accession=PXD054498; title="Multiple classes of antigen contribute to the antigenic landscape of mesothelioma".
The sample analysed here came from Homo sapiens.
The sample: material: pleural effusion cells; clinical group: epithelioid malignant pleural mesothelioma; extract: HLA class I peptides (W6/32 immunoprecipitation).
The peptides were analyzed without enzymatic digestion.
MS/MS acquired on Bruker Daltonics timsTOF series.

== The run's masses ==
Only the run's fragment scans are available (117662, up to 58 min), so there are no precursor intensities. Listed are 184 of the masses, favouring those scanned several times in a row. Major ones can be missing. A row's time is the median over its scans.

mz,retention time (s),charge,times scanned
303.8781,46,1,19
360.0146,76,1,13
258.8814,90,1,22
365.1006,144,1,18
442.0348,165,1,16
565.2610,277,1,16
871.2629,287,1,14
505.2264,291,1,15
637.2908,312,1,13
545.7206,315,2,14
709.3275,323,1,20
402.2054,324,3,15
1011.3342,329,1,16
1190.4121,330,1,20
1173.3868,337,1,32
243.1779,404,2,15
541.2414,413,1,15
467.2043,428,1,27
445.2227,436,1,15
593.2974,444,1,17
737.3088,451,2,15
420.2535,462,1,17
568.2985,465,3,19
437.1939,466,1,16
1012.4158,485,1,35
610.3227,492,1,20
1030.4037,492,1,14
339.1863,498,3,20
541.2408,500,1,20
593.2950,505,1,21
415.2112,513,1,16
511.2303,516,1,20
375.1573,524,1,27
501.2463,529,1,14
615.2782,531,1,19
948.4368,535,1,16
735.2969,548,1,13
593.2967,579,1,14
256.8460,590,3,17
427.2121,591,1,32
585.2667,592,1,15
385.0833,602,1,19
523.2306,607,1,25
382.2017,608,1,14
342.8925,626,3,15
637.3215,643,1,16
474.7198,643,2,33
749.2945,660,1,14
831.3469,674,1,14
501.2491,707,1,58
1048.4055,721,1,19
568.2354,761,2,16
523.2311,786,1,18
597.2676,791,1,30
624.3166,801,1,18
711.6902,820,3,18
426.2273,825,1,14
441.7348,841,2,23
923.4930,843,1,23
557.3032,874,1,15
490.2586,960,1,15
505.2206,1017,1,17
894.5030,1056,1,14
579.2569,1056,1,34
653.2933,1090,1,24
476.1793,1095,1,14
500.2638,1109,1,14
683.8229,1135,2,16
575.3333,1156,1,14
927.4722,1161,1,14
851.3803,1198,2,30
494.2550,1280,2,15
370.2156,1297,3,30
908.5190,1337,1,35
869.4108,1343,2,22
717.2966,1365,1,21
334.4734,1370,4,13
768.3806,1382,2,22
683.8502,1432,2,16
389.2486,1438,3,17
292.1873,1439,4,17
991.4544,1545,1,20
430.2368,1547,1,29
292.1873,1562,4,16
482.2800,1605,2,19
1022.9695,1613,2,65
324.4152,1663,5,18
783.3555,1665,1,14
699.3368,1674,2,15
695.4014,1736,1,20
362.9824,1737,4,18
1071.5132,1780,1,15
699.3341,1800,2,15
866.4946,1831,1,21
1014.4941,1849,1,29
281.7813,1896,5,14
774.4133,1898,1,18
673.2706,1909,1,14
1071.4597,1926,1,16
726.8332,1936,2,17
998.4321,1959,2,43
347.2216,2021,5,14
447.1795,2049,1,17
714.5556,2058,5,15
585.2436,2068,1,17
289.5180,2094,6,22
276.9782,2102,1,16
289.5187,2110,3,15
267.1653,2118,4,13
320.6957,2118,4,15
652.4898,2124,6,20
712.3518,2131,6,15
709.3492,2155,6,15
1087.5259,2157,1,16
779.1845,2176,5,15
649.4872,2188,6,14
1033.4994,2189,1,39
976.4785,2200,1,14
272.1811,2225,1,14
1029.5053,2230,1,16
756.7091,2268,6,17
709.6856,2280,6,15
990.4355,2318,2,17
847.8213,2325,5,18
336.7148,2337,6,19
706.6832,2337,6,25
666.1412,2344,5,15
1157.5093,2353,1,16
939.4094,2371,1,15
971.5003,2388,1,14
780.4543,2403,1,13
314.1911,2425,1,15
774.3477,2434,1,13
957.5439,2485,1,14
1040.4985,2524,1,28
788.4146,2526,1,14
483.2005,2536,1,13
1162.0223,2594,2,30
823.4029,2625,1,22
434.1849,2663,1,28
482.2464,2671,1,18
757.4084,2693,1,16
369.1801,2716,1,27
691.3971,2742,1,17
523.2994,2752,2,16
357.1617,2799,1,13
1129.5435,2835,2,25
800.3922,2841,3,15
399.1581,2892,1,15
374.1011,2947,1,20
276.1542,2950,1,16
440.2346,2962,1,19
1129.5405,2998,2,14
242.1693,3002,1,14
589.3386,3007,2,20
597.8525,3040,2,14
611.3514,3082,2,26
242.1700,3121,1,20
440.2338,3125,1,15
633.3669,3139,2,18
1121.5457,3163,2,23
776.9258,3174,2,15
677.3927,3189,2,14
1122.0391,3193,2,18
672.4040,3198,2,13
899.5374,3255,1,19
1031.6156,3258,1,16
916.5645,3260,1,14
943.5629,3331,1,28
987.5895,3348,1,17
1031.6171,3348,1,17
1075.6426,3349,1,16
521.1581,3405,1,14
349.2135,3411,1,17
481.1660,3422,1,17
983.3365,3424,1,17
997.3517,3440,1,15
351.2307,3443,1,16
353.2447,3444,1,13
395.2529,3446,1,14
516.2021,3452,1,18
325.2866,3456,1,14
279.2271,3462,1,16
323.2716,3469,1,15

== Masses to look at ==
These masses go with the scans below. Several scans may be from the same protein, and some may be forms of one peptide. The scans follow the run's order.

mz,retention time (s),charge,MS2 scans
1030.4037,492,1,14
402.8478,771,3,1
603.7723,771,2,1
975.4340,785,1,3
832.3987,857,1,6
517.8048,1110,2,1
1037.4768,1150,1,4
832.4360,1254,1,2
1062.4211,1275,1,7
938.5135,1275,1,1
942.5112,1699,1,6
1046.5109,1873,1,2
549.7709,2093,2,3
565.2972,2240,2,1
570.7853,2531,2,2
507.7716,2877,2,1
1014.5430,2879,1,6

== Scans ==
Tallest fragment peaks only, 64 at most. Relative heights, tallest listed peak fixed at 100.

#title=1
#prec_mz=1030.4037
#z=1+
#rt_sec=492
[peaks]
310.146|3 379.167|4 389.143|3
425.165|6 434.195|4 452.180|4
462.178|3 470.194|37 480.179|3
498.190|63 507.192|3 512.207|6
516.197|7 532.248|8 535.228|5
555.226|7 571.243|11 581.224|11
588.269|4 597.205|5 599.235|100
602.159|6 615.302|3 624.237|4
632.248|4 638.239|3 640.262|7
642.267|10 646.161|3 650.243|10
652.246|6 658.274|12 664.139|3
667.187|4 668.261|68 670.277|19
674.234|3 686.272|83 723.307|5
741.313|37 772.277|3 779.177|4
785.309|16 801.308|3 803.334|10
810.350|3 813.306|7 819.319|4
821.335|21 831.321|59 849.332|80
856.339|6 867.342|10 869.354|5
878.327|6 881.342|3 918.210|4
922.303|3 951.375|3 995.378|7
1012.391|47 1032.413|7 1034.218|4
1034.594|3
Candidates, best first:
- SSDAHTSYY - confident, 99%
From: SUN domain-containing protein 2 (SUN2, Q9UH99)
Peak assignments:
310.15  int AHT
470.19  a5
480.18  b5-H2O
498.19  b5
571.24  a6
581.22  b6-H2O
599.24  b6
658.27  a7
668.26  b7-H2O
670.28  y5
686.27  b7
723.31  y6-H2O
741.31  y6
821.34  a8
831.32  b8-H2O
849.33  b8
856.34  y7
1012.39  p-H2O

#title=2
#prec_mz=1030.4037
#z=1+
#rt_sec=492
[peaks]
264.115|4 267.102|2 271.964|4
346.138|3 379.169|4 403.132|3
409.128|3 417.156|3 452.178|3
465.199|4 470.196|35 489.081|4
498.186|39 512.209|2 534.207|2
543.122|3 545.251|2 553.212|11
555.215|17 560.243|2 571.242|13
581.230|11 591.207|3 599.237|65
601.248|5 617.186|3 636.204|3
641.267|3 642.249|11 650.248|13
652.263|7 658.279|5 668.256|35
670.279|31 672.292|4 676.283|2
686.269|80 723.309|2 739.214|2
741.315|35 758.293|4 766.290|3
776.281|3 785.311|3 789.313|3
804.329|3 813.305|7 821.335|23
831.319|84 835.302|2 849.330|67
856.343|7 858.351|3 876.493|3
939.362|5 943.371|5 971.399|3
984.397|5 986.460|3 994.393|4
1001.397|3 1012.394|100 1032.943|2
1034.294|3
The same precursor as scan 1 and at about the same time. Recurring here: scan 1's b5, b6, b7, b8, y5, y6 and y7.
Candidates, best first:
- SSDAHTSYY - confident, 99%
From: SUN domain-containing protein 2 (SUN2, Q9UH99)
Peak assignments:
470.20  a5
498.19  b5
571.24  a6
581.23  b6-H2O
599.24  b6
652.26  y5-H2O
658.28  a7
668.26  b7-H2O
670.28  y5
686.27  b7
723.31  y6-H2O
741.32  y6
821.34  a8
831.32  b8-H2O
849.33  b8
856.34  y7
943.37  y8
1012.39  p-H2O

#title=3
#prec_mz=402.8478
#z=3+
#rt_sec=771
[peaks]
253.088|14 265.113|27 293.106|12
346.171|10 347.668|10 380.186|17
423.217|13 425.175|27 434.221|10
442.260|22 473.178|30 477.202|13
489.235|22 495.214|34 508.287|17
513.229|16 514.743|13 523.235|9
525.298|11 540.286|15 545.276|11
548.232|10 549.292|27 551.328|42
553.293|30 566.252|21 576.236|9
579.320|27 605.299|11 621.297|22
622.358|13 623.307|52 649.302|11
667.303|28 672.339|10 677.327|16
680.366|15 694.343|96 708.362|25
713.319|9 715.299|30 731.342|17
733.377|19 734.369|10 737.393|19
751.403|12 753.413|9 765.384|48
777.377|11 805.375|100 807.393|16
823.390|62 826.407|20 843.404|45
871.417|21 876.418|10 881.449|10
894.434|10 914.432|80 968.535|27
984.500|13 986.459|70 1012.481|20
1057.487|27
Candidates, best first:
- YEAKELHDAM - confident, 99%
From: Annexin A8 (ANXA8, P13928) (or a close relative)
Peak assignments:
265.11  a2
293.11  b2
380.19  int ELH
442.26  int AKEL
473.18  y4
495.21  int ELHD
508.29  int KELH
513.23  y9-H2O^2
621.30  b5
715.30  y6
734.37  b6
843.40  y7
871.42  b7
914.43  y8
986.46  b8
1057.49  b9

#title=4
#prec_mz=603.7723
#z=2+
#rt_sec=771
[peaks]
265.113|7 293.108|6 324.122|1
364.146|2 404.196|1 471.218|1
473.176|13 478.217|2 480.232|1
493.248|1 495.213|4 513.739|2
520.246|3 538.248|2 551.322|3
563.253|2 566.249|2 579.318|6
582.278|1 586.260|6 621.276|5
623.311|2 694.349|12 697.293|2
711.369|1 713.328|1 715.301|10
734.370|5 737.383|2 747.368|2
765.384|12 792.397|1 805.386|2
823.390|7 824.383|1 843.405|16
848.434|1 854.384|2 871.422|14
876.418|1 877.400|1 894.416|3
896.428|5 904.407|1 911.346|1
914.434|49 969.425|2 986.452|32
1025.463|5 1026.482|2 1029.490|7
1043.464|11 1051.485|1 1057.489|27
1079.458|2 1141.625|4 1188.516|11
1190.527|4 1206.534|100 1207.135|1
Same neutral mass as scan 3, in a different charge state and at about the same time. The peaks in common include scan 3's b6, b7, b8, b9, y4, y6, y7 and y8.
Candidates, best first:
- YEAKELHDAM - confident, 99%
From: Annexin A8 (ANXA8, P13928) (or a close relative)
Peak assignments:
265.11  a2
293.11  b2
324.12  int HDA
364.15  b3
473.18  y4
495.21  int ELHD
513.74  y9-NH3^2
520.25  b9-H2O^2
586.26  y5
621.28  b5
697.29  y6-H2O
715.30  y6
734.37  b6
843.41  y7
854.38  b7-NH3
871.42  b7
896.43  y8-H2O
914.43  y8
969.43  b8-NH3
986.45  b8
1025.46  y9-H2O
1026.48  y9-H2O M+1
1029.49  a9
1043.46  y9
1057.49  b9
1206.53  p

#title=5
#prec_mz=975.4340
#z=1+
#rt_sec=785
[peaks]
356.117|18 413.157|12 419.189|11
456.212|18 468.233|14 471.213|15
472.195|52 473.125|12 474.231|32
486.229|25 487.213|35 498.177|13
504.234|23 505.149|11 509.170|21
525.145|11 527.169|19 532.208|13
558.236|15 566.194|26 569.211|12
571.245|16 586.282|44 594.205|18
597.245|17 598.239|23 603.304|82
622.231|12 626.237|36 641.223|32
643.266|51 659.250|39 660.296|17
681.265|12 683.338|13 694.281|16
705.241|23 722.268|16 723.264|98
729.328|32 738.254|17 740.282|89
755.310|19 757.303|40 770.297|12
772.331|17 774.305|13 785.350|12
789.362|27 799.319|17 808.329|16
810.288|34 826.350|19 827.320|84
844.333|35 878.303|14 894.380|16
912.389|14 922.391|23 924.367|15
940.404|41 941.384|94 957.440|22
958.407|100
Candidates, best first:
- GEGEVGNNSL - confident, 99%
From: Transcription factor IIIB 50 kDa subunit (BRF2, Q9HAW0)
Peak assignments:
472.20  b5
486.23  y5-H2O
487.21  y5-NH3
504.23  y5
586.28  y6-NH3
603.30  y6
626.24  b7-NH3
643.27  b7
740.28  b8-NH3
757.30  b8
772.33  y8-NH3
789.36  y8
827.32  b9-NH3
844.33  b9
958.41  p-NH3

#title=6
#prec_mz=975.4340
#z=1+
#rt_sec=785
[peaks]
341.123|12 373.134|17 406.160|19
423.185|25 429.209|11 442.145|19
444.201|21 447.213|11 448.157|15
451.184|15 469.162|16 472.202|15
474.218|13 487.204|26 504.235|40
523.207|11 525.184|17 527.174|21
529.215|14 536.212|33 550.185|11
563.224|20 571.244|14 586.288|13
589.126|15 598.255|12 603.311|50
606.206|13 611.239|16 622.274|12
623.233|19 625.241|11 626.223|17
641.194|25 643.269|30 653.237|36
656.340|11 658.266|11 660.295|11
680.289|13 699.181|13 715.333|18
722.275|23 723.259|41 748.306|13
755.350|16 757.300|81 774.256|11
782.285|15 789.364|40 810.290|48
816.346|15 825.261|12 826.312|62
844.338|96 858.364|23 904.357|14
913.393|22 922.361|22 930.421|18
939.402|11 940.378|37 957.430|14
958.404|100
Same precursor as scan 5 and at about the same time. Shared peaks include that scan's b5, b7, b8, b9, y5, y6 and y8.
Candidates, best first:
- GEGEVGNNSL - confident, 99%
From: Transcription factor IIIB 50 kDa subunit (BRF2, Q9HAW0)
Peak assignments:
373.13  b4
429.21  y4-H2O
444.20  a5
447.21  y4
472.20  b5
487.20  y5-NH3
504.24  y5
529.22  b6
586.29  y6-NH3
603.31  y6
625.24  b7-H2O
626.22  b7-NH3
643.27  b7
715.33  y7-NH3
757.30  b8
789.36  y8
816.35  a9
826.31  b9-H2O
844.34  b9
957.43  p-H2O
958.40  p-NH3

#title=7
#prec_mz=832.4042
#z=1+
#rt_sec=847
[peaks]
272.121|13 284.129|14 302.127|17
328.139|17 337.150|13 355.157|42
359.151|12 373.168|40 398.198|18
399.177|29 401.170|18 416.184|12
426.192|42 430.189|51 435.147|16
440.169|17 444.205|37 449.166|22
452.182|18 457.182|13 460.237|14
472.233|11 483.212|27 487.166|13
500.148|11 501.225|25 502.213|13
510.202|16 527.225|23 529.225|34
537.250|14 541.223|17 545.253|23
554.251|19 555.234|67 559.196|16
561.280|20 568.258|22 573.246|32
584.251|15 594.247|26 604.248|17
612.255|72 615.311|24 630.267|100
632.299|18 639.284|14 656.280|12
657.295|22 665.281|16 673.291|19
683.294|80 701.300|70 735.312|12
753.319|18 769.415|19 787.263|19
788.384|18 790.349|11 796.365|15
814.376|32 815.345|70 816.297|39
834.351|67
Candidates, best first:
- AEATAEGAL - confident, 98%
From: Nuclear receptor corepressor 2 (NCOR2, Q9Y618)
Peak assignments:
272.12  b3
302.13  int EAT
355.16  b4-H2O
359.15  int TAEG
373.17  b4
426.19  b5-H2O
444.21  b5
460.24  y5
545.25  a6
555.23  b6-H2O
561.28  y6
573.25  b6
612.26  b7-H2O
630.27  b7
683.29  b8-H2O
701.30  b8

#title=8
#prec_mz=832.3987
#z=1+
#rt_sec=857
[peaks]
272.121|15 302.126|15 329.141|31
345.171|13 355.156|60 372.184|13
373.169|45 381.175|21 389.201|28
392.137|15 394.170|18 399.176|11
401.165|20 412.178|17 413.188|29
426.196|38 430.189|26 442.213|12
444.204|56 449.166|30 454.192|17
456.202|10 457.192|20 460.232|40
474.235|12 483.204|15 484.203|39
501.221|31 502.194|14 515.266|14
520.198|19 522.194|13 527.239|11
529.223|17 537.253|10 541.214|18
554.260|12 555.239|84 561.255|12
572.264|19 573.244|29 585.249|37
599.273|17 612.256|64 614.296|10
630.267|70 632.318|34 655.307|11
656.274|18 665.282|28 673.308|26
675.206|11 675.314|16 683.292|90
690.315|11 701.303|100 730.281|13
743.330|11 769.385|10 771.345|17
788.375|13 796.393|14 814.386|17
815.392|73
Same precursor as scan 7 and at about the same time. Shared peaks include scan 7's b3, b4, b5, b6, b7, b8 and y5.
Candidates, best first:
- AEATAEGAL - confident, 98%
From: Nuclear receptor corepressor 2 (NCOR2, Q9Y618)
Peak assignments:
272.12  b3
302.13  int EAT
329.14  int AEGA
345.17  a4
355.16  b4-H2O
373.17  b4
389.20  y4
426.20  b5-H2O
444.20  b5
460.23  y5
555.24  b6-H2O
573.24  b6
612.26  b7-H2O
630.27  b7
632.32  y7
673.31  a8
683.29  b8-H2O
701.30  b8
814.39  p-H2O

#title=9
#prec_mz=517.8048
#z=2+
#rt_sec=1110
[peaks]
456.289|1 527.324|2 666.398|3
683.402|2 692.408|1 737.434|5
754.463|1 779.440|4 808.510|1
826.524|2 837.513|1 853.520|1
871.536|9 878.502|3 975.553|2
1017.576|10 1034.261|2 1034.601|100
Candidates, best first:
- RVSLARAVY - probable, 90%
From: ATP-binding cassette sub-family C member 3 (ABCC3, O15438) (or a close relative)
Peak assignments:
456.29  b4
527.32  b5
666.40  b6-NH3
692.41  y6
737.43  b7-NH3
754.46  b7
779.44  y7
853.52  b8
878.50  y8
1034.60  p

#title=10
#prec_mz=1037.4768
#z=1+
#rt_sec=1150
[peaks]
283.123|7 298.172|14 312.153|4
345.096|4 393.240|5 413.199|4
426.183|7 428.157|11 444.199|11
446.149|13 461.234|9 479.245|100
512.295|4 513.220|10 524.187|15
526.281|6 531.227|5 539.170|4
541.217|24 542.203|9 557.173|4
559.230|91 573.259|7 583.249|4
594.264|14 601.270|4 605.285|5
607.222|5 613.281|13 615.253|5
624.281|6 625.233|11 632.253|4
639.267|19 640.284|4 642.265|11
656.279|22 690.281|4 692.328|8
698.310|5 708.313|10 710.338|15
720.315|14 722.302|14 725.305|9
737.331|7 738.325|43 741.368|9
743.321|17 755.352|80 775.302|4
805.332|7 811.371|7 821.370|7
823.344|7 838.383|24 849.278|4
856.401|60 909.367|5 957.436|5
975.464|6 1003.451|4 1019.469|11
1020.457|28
Candidates, best first:
- LTDNDPVTY - confident, 99%
From: ATP-binding cassette sub-family C member 3 (ABCC3, O15438)
Peak assignments:
283.12  y2
298.17  int PVT
312.15  int DPV
345.10  int DND
413.20  int DPVT
426.18  b4-H2O
444.20  b4
446.15  int TDND
461.23  y4-H2O
479.25  y4
531.23  a5
541.22  b5-H2O
542.20  b5-NH3
559.23  b5
594.26  y5
639.27  b6-NH3
656.28  b6
690.28  y6-H2O
708.31  y6
737.33  b7-H2O
738.33  b7-NH3
755.35  b7
805.33  y7-H2O
823.34  y7
838.38  b8-H2O
856.40  b8
1019.47  p-H2O
1020.46  p-NH3

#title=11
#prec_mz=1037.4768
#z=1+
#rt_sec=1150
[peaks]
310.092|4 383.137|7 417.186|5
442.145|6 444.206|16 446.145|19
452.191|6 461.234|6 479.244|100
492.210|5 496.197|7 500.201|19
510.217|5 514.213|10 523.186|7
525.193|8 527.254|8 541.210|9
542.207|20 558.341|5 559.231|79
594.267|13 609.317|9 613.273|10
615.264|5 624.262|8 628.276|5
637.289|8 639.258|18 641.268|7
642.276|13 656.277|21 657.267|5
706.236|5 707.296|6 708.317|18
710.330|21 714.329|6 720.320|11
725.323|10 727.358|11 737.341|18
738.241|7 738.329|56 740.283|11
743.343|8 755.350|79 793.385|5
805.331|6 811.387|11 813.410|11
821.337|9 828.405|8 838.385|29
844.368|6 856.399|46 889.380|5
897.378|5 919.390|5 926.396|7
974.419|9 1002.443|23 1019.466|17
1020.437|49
Same precursor as scan 10 and at about the same time. Recurring here: scan 10's b4, b5, b6, b7, b8, y4, y5 and y6.
Candidates, best first:
- LTDNDPVTY - confident, 99%
From: ATP-binding cassette sub-family C member 3 (ABCC3, O15438)
Peak assignments:
444.21  b4
446.15  int TDND
461.23  y4-H2O
479.24  y4
541.21  b5-H2O
542.21  b5-NH3
559.23  b5
594.27  y5
639.26  b6-NH3
656.28  b6
708.32  y6
727.36  a7
737.34  b7-H2O
738.33  b7-NH3
755.35  b7
805.33  y7-H2O
828.41  a8
838.39  b8-H2O
856.40  b8
1019.47  p-H2O
1020.44  p-NH3

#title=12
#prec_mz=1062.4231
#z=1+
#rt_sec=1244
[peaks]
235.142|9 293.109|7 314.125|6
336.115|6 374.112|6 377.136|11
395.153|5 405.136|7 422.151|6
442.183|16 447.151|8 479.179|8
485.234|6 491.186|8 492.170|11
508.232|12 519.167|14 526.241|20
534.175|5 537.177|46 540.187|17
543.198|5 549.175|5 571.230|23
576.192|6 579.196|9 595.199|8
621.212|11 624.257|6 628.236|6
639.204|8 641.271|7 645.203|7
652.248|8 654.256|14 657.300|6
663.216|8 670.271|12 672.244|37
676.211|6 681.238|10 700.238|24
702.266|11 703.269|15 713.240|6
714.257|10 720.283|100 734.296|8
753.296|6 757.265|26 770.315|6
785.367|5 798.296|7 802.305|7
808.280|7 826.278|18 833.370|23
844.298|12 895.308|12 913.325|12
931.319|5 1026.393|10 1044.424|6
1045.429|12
Candidates, best first:
- YEEDYGSSL - confident, 99%
From: Annexin A8 (ANXA8, P13928) (or a close relative)
Peak assignments:
293.11  b2
336.12  int DYG
374.11  int EED
395.15  int YGSS
422.15  b3
508.23  y5-H2O
519.17  b4-H2O
526.24  y5
537.18  b4
641.27  y6
672.24  a5
700.24  b5
757.27  b6
770.32  y7
826.28  b7-H2O
844.30  b7
913.33  b8-H2O
931.32  b8

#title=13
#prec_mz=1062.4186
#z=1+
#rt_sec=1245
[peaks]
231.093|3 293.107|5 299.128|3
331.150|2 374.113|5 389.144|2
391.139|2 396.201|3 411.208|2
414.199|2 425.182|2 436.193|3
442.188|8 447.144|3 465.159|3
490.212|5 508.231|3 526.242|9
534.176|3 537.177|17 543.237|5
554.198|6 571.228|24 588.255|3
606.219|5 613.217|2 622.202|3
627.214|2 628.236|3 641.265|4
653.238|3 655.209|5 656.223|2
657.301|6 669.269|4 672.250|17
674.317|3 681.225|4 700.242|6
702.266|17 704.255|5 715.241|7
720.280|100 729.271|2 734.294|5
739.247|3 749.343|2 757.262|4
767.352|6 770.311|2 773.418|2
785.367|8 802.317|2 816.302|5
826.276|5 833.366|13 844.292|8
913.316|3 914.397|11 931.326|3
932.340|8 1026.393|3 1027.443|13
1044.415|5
The same precursor as scan 12 and at about the same time. The peaks in common include scan 12's b4, b5, b6, b7, b8, y5, y6 and y7.
Candidates, best first:
- YEEDYGSSL - confident, 99%
From: Annexin A8 (ANXA8, P13928) (or a close relative)
Peak assignments:
293.11  b2
508.23  y5-H2O
526.24  y5
537.18  b4
641.27  y6
672.25  a5
700.24  b5
729.27  a6
739.25  b6-H2O
757.26  b6
770.31  y7
816.30  a7
826.28  b7-H2O
844.29  b7
913.32  b8-H2O
931.33  b8
1044.42  p-H2O

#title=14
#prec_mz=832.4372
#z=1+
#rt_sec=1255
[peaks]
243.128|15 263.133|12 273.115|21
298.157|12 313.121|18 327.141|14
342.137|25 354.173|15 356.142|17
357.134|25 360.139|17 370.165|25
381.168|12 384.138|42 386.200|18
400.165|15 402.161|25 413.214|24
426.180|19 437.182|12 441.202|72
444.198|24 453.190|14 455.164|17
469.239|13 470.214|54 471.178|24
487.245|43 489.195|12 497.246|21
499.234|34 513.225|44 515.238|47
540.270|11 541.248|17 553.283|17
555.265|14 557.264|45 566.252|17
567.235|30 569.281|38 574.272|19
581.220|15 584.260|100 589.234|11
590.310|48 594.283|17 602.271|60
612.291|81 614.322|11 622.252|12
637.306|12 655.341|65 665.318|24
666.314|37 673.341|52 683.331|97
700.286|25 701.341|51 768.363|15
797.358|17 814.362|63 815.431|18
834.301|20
Candidates, best first:
- LESGGASVI - possible, 45%
- EIFPDVL - possible, 40%
- LENASSVI - unlikely, 5%
Another sequence also explains some of the peaks.
From: SUN domain-containing protein 2 (SUN2, Q9UH99), if the peptide is right
Peak assignments (first sequence):
243.13  b2
273.12  int SGGA
426.18  b5-H2O
444.20  b5
487.25  a6
497.25  b6-H2O
515.24  b6
574.27  a7
584.26  b7-H2O
590.31  y7
602.27  b7
673.34  a8
683.33  b8-H2O
701.34  b8
815.43  p-NH3

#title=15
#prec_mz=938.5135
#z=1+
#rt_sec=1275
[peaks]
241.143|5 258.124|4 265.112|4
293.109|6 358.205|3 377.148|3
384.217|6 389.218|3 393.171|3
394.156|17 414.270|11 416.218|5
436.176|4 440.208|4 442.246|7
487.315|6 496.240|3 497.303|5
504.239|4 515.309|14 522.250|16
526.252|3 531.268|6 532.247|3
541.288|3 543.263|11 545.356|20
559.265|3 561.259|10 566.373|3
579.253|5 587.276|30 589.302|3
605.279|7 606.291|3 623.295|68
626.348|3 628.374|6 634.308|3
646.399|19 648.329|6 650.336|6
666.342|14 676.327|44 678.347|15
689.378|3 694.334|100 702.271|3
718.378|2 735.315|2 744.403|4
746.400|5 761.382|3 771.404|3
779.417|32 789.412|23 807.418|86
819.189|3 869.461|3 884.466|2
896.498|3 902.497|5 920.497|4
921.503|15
Candidates, best first:
- YETKTALL - confident, 99%
From: SUN domain-containing protein 2 (SUN2, Q9UH99)
Peak assignments:
265.11  a2
293.11  b2
394.16  b3
414.27  int KTAL
504.24  b4-H2O
522.25  b4
545.36  y5
605.28  b5-H2O
606.29  b5-H2O M+1
623.30  b5
646.40  y6
666.34  a6
676.33  b6-H2O
694.33  b6
779.42  a7
789.41  b7-H2O
807.42  b7
920.50  p-H2O

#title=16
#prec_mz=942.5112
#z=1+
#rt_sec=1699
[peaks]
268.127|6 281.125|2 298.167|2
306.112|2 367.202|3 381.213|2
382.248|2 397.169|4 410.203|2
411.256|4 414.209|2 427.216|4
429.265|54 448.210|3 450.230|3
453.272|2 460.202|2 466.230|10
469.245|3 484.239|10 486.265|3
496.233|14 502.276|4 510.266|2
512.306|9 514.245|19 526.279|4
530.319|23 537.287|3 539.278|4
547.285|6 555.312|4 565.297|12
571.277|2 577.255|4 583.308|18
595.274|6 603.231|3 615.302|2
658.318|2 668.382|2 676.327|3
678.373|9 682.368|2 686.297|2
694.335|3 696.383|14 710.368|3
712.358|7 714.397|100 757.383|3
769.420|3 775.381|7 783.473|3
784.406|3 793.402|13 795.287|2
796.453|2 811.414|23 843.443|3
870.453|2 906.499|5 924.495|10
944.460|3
Candidates, best first:
- VEPSTPTVL - confident, 99%
From: Nuclear receptor corepressor 2 (NCOR2, Q9Y618)
Peak assignments:
298.17  a3
411.26  y4-H2O
429.27  y4
484.24  int PSTPT
496.23  b5-H2O
512.31  y5-H2O
514.25  b5
530.32  y5
583.31  int PSTPTV
694.34  b7-H2O
696.38  y7-H2O
712.36  b7
714.40  y7
793.40  b8-H2O
811.41  b8
843.44  y8
924.50  p-H2O

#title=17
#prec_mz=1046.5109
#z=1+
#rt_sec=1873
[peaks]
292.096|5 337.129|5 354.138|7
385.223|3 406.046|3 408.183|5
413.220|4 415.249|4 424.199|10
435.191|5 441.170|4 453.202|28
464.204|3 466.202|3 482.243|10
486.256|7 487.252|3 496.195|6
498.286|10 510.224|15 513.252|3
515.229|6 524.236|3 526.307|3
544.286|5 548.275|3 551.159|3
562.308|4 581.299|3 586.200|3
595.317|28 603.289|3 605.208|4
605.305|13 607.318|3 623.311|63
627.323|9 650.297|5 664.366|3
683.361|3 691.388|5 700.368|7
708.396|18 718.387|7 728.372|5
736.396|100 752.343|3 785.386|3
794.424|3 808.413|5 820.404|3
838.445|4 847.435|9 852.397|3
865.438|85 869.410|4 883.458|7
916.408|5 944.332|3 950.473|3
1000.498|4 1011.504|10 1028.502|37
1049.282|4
Candidates, best first:
- HTDVGLLEY - confident, 99%
From: Nuclear receptor corepressor 2 (NCOR2, Q9Y618)
Peak assignments:
354.14  b3
424.20  y3
435.19  b4-H2O
453.20  b4
510.22  b5
595.32  a6
605.31  b6-H2O
623.31  b6
708.40  a7
718.39  b7-H2O
736.40  b7
808.41  y7
847.44  b8-H2O
865.44  b8
1028.50  p-H2O

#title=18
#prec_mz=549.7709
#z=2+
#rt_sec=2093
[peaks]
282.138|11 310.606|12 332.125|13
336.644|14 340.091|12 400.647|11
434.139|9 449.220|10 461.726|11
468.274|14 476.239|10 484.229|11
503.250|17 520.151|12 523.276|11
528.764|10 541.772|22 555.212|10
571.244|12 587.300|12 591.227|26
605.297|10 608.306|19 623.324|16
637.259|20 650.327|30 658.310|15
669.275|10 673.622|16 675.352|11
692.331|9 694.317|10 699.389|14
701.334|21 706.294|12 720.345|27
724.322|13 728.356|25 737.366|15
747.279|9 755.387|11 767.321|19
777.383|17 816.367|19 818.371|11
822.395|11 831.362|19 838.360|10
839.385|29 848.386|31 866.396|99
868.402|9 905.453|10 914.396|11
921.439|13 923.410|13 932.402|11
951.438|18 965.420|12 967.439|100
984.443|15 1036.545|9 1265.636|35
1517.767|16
Candidates, best first:
- FVDDLFETI - unlikely, 35%
- FVDDLFETL - unlikely, 35%
I/L variants: identical fragment masses.
From: Plexin-A4 (PLXNA4, Q9HCM2) (or a close relative), if the peptide is right
Peak assignments (first sequence):
737.37  b6
848.39  b7-H2O
866.40  b7
951.44  y8
967.44  b8

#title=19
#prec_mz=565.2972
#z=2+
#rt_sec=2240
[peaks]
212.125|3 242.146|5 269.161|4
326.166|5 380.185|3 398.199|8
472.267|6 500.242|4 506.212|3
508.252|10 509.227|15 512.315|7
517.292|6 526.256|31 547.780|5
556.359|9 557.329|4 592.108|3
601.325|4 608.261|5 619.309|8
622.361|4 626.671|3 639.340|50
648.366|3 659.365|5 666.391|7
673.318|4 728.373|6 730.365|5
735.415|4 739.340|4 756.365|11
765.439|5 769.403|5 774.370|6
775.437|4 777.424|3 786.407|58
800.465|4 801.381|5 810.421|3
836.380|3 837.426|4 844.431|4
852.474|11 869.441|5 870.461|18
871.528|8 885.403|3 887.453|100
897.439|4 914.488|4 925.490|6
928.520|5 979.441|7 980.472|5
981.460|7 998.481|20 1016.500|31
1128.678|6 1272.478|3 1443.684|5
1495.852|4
Candidates, best first:
- LETFIQEHL - confident, 99%
From: CD151 antigen (CD151, P48509)
Peak assignments:
242.15  int IQ
269.16  y2
326.17  b3-H2O
380.19  y3-H2O
398.20  y3
500.24  y8-NH3^2
508.25  y4-H2O
509.23  y4-NH3
526.26  y4
639.34  y5
786.41  y6
869.44  y7-H2O
887.45  y7
980.47  b8-H2O
981.46  b8-NH3
998.48  b8
1016.50  y8
Apparently also in the isolation window: RELLPGSVM[+15.9949]L (2+, m/z 565.81): b4 512.32, y6 619.31, b6 666.39, b8 852.47

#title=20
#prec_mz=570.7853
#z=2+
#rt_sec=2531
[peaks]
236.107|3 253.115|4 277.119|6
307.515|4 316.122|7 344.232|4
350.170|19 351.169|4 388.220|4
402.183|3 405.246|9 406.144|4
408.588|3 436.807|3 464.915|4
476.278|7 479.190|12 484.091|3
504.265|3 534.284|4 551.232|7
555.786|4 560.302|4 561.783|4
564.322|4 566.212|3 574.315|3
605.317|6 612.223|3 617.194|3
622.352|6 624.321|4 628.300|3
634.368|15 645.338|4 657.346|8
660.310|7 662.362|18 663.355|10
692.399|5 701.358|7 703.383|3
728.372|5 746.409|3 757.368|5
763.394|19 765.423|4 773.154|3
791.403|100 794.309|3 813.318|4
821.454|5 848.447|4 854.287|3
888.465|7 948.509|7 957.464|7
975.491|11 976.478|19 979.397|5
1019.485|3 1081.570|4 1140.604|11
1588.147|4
Candidates, best first:
- KLYAWEPSF - confident, 99%
From: ATP-binding cassette sub-family C member 3 (ABCC3, O15438)
Peak assignments:
253.12  y2
316.12  int WE
350.17  y3
351.17  y3 M+1
388.22  b3-NH3
405.25  b3
476.28  b4
561.78  p-H2O^2
634.37  a5
645.34  b5-NH3
662.36  b5
663.36  b5 M+1
791.40  b6
888.47  b7
957.46  b8-H2O
975.49  b8

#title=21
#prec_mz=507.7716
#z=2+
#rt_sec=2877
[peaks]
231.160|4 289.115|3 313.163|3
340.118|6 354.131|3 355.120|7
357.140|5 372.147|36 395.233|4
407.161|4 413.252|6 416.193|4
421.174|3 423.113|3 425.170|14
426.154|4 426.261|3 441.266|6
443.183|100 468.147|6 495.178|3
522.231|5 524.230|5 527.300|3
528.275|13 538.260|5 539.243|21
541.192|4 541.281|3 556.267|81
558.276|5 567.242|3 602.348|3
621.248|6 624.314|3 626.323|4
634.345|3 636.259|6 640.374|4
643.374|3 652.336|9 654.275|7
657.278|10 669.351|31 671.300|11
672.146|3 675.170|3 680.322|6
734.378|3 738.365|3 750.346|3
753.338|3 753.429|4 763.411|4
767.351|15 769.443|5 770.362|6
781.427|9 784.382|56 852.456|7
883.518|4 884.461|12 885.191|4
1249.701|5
Candidates, best first:
- NEQAIIDVL - confident, 99%
From: Annexin A8 (ANXA8, P13928) (or a close relative)
Peak assignments:
355.12  b3-NH3
372.15  b3
425.17  b4-H2O
426.15  b4-NH3
426.26  int QAII
441.27  y4-H2O
443.18  b4
528.28  a5
538.26  b5-H2O
539.24  b5-NH3
556.27  b5
669.35  b6
767.35  b7-NH3
784.38  b7

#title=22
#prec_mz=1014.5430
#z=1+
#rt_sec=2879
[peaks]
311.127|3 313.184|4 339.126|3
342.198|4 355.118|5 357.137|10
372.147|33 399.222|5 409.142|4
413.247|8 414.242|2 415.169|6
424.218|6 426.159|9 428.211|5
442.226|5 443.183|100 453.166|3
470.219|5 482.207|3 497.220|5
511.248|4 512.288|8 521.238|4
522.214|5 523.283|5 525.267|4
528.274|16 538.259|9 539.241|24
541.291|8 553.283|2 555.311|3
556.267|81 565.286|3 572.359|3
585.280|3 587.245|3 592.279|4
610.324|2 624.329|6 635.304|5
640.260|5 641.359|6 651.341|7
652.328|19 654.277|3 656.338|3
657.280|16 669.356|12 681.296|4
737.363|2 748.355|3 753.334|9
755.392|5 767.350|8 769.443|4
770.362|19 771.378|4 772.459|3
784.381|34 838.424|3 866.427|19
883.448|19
Same neutral mass as scan 21, in a different charge state and at about the same time. The peaks in common include scan 21's b3, b4, b5, b6 and b7.
Candidates, best first:
- NEQAIIDVL - confident, 99%
From: Annexin A8 (ANXA8, P13928) (or a close relative)
Peak assignments:
313.18  int QAI
342.20  int IID
372.15  b3
426.16  b4-NH3
442.23  int EQAI
443.18  b4
528.27  a5
538.26  b5-H2O
539.24  b5-NH3
556.27  b5
572.36  y5
641.36  a6
651.34  b6-H2O
652.33  b6-NH3
669.36  b6
767.35  b7-NH3
784.38  b7
866.43  b8-NH3
883.45  b8

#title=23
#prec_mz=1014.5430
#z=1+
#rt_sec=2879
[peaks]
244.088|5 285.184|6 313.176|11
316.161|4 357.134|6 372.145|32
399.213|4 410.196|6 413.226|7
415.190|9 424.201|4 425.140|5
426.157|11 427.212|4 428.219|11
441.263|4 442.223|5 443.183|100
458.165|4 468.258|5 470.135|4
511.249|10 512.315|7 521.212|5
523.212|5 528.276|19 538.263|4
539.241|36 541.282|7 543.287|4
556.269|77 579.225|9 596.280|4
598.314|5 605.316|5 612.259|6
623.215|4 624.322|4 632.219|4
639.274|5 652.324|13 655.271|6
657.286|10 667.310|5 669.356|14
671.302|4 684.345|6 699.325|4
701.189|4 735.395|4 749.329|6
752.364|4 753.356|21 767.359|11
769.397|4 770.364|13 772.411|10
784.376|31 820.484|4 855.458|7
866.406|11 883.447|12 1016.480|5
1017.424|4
The same precursor as scan 22 and at about the same time. Shared peaks include scan 22's b3, b4, b5, b6, b7 and b8.
Candidates, best first:
- NEQAIIDVL - confident, 99%
From: Annexin A8 (ANXA8, P13928) (or a close relative)
Peak assignments:
244.09  b2
372.15  b3
415.19  a4
426.16  b4-NH3
441.26  y4-H2O
442.22  int EQAI
443.18  b4
528.28  a5
538.26  b5-H2O
539.24  b5-NH3
556.27  b5
652.32  b6-NH3
669.36  b6
767.36  b7-NH3
784.38  b7
855.46  a8
866.41  b8-NH3
883.45  b8

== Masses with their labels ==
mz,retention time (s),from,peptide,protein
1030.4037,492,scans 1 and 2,SSDAHTSYY,SUN2
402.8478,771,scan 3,YEAKELHDAM,ANXA8 (or a close relative)
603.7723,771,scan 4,YEAKELHDAM,ANXA8 (or a close relative)
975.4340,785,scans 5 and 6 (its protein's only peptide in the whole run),GEGEVGNNSL,BRF2 (rests on one peptide)
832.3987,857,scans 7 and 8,AEATAEGAL,NCOR2
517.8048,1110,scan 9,RVSLARAVY,ABCC3 (or a close relative)
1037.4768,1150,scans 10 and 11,LTDNDPVTY,ABCC3
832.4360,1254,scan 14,LESGGASVI (only a guess),"SUN2, if the peptide is right"
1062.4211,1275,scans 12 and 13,YEEDYGSSL,ANXA8 (or a close relative)
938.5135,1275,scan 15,YETKTALL,SUN2
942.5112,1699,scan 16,VEPSTPTVL,NCOR2
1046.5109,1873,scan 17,HTDVGLLEY,NCOR2
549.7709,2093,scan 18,FVDDLFETI (only a guess),"PLXNA4 (or a close relative), if the peptide is right"
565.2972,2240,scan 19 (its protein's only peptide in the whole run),LETFIQEHL,CD151 (rests on one peptide)
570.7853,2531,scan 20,KLYAWEPSF,ABCC3
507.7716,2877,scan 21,NEQAIIDVL,ANXA8 (or a close relative)
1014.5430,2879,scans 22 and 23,NEQAIIDVL,ANXA8 (or a close relative)

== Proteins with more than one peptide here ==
- Scans 1, 2 and 15: 2 peptides of SUN domain-containing protein 2 (SUN2, Q9UH99). These scans cover residues 62-70 and 567-574 of its 717 residues. Scan 14 may belong here too.
- Scans 3, 4, 12, 13, 21, 22 and 23: 3 peptides of Annexin A8 (ANXA8, P13928). These scans cover residues 40-48, 97-106 and 135-143 of its 327 residues. Each could also come from a close relative.
- Scans 7, 8, 16 and 17: 3 peptides of Nuclear receptor corepressor 2 (NCOR2, Q9Y618). These scans cover residues 34-42, 883-891 and 1887-1895 of its 2514 residues.
- Scans 9, 10, 11 and 20: 3 peptides of ATP-binding cassette sub-family C member 3 (ABCC3, O15438). These scans cover residues 502-510, 758-766 and 889-897 of its 1527 residues. 1 of the peptides could also come from a close relative.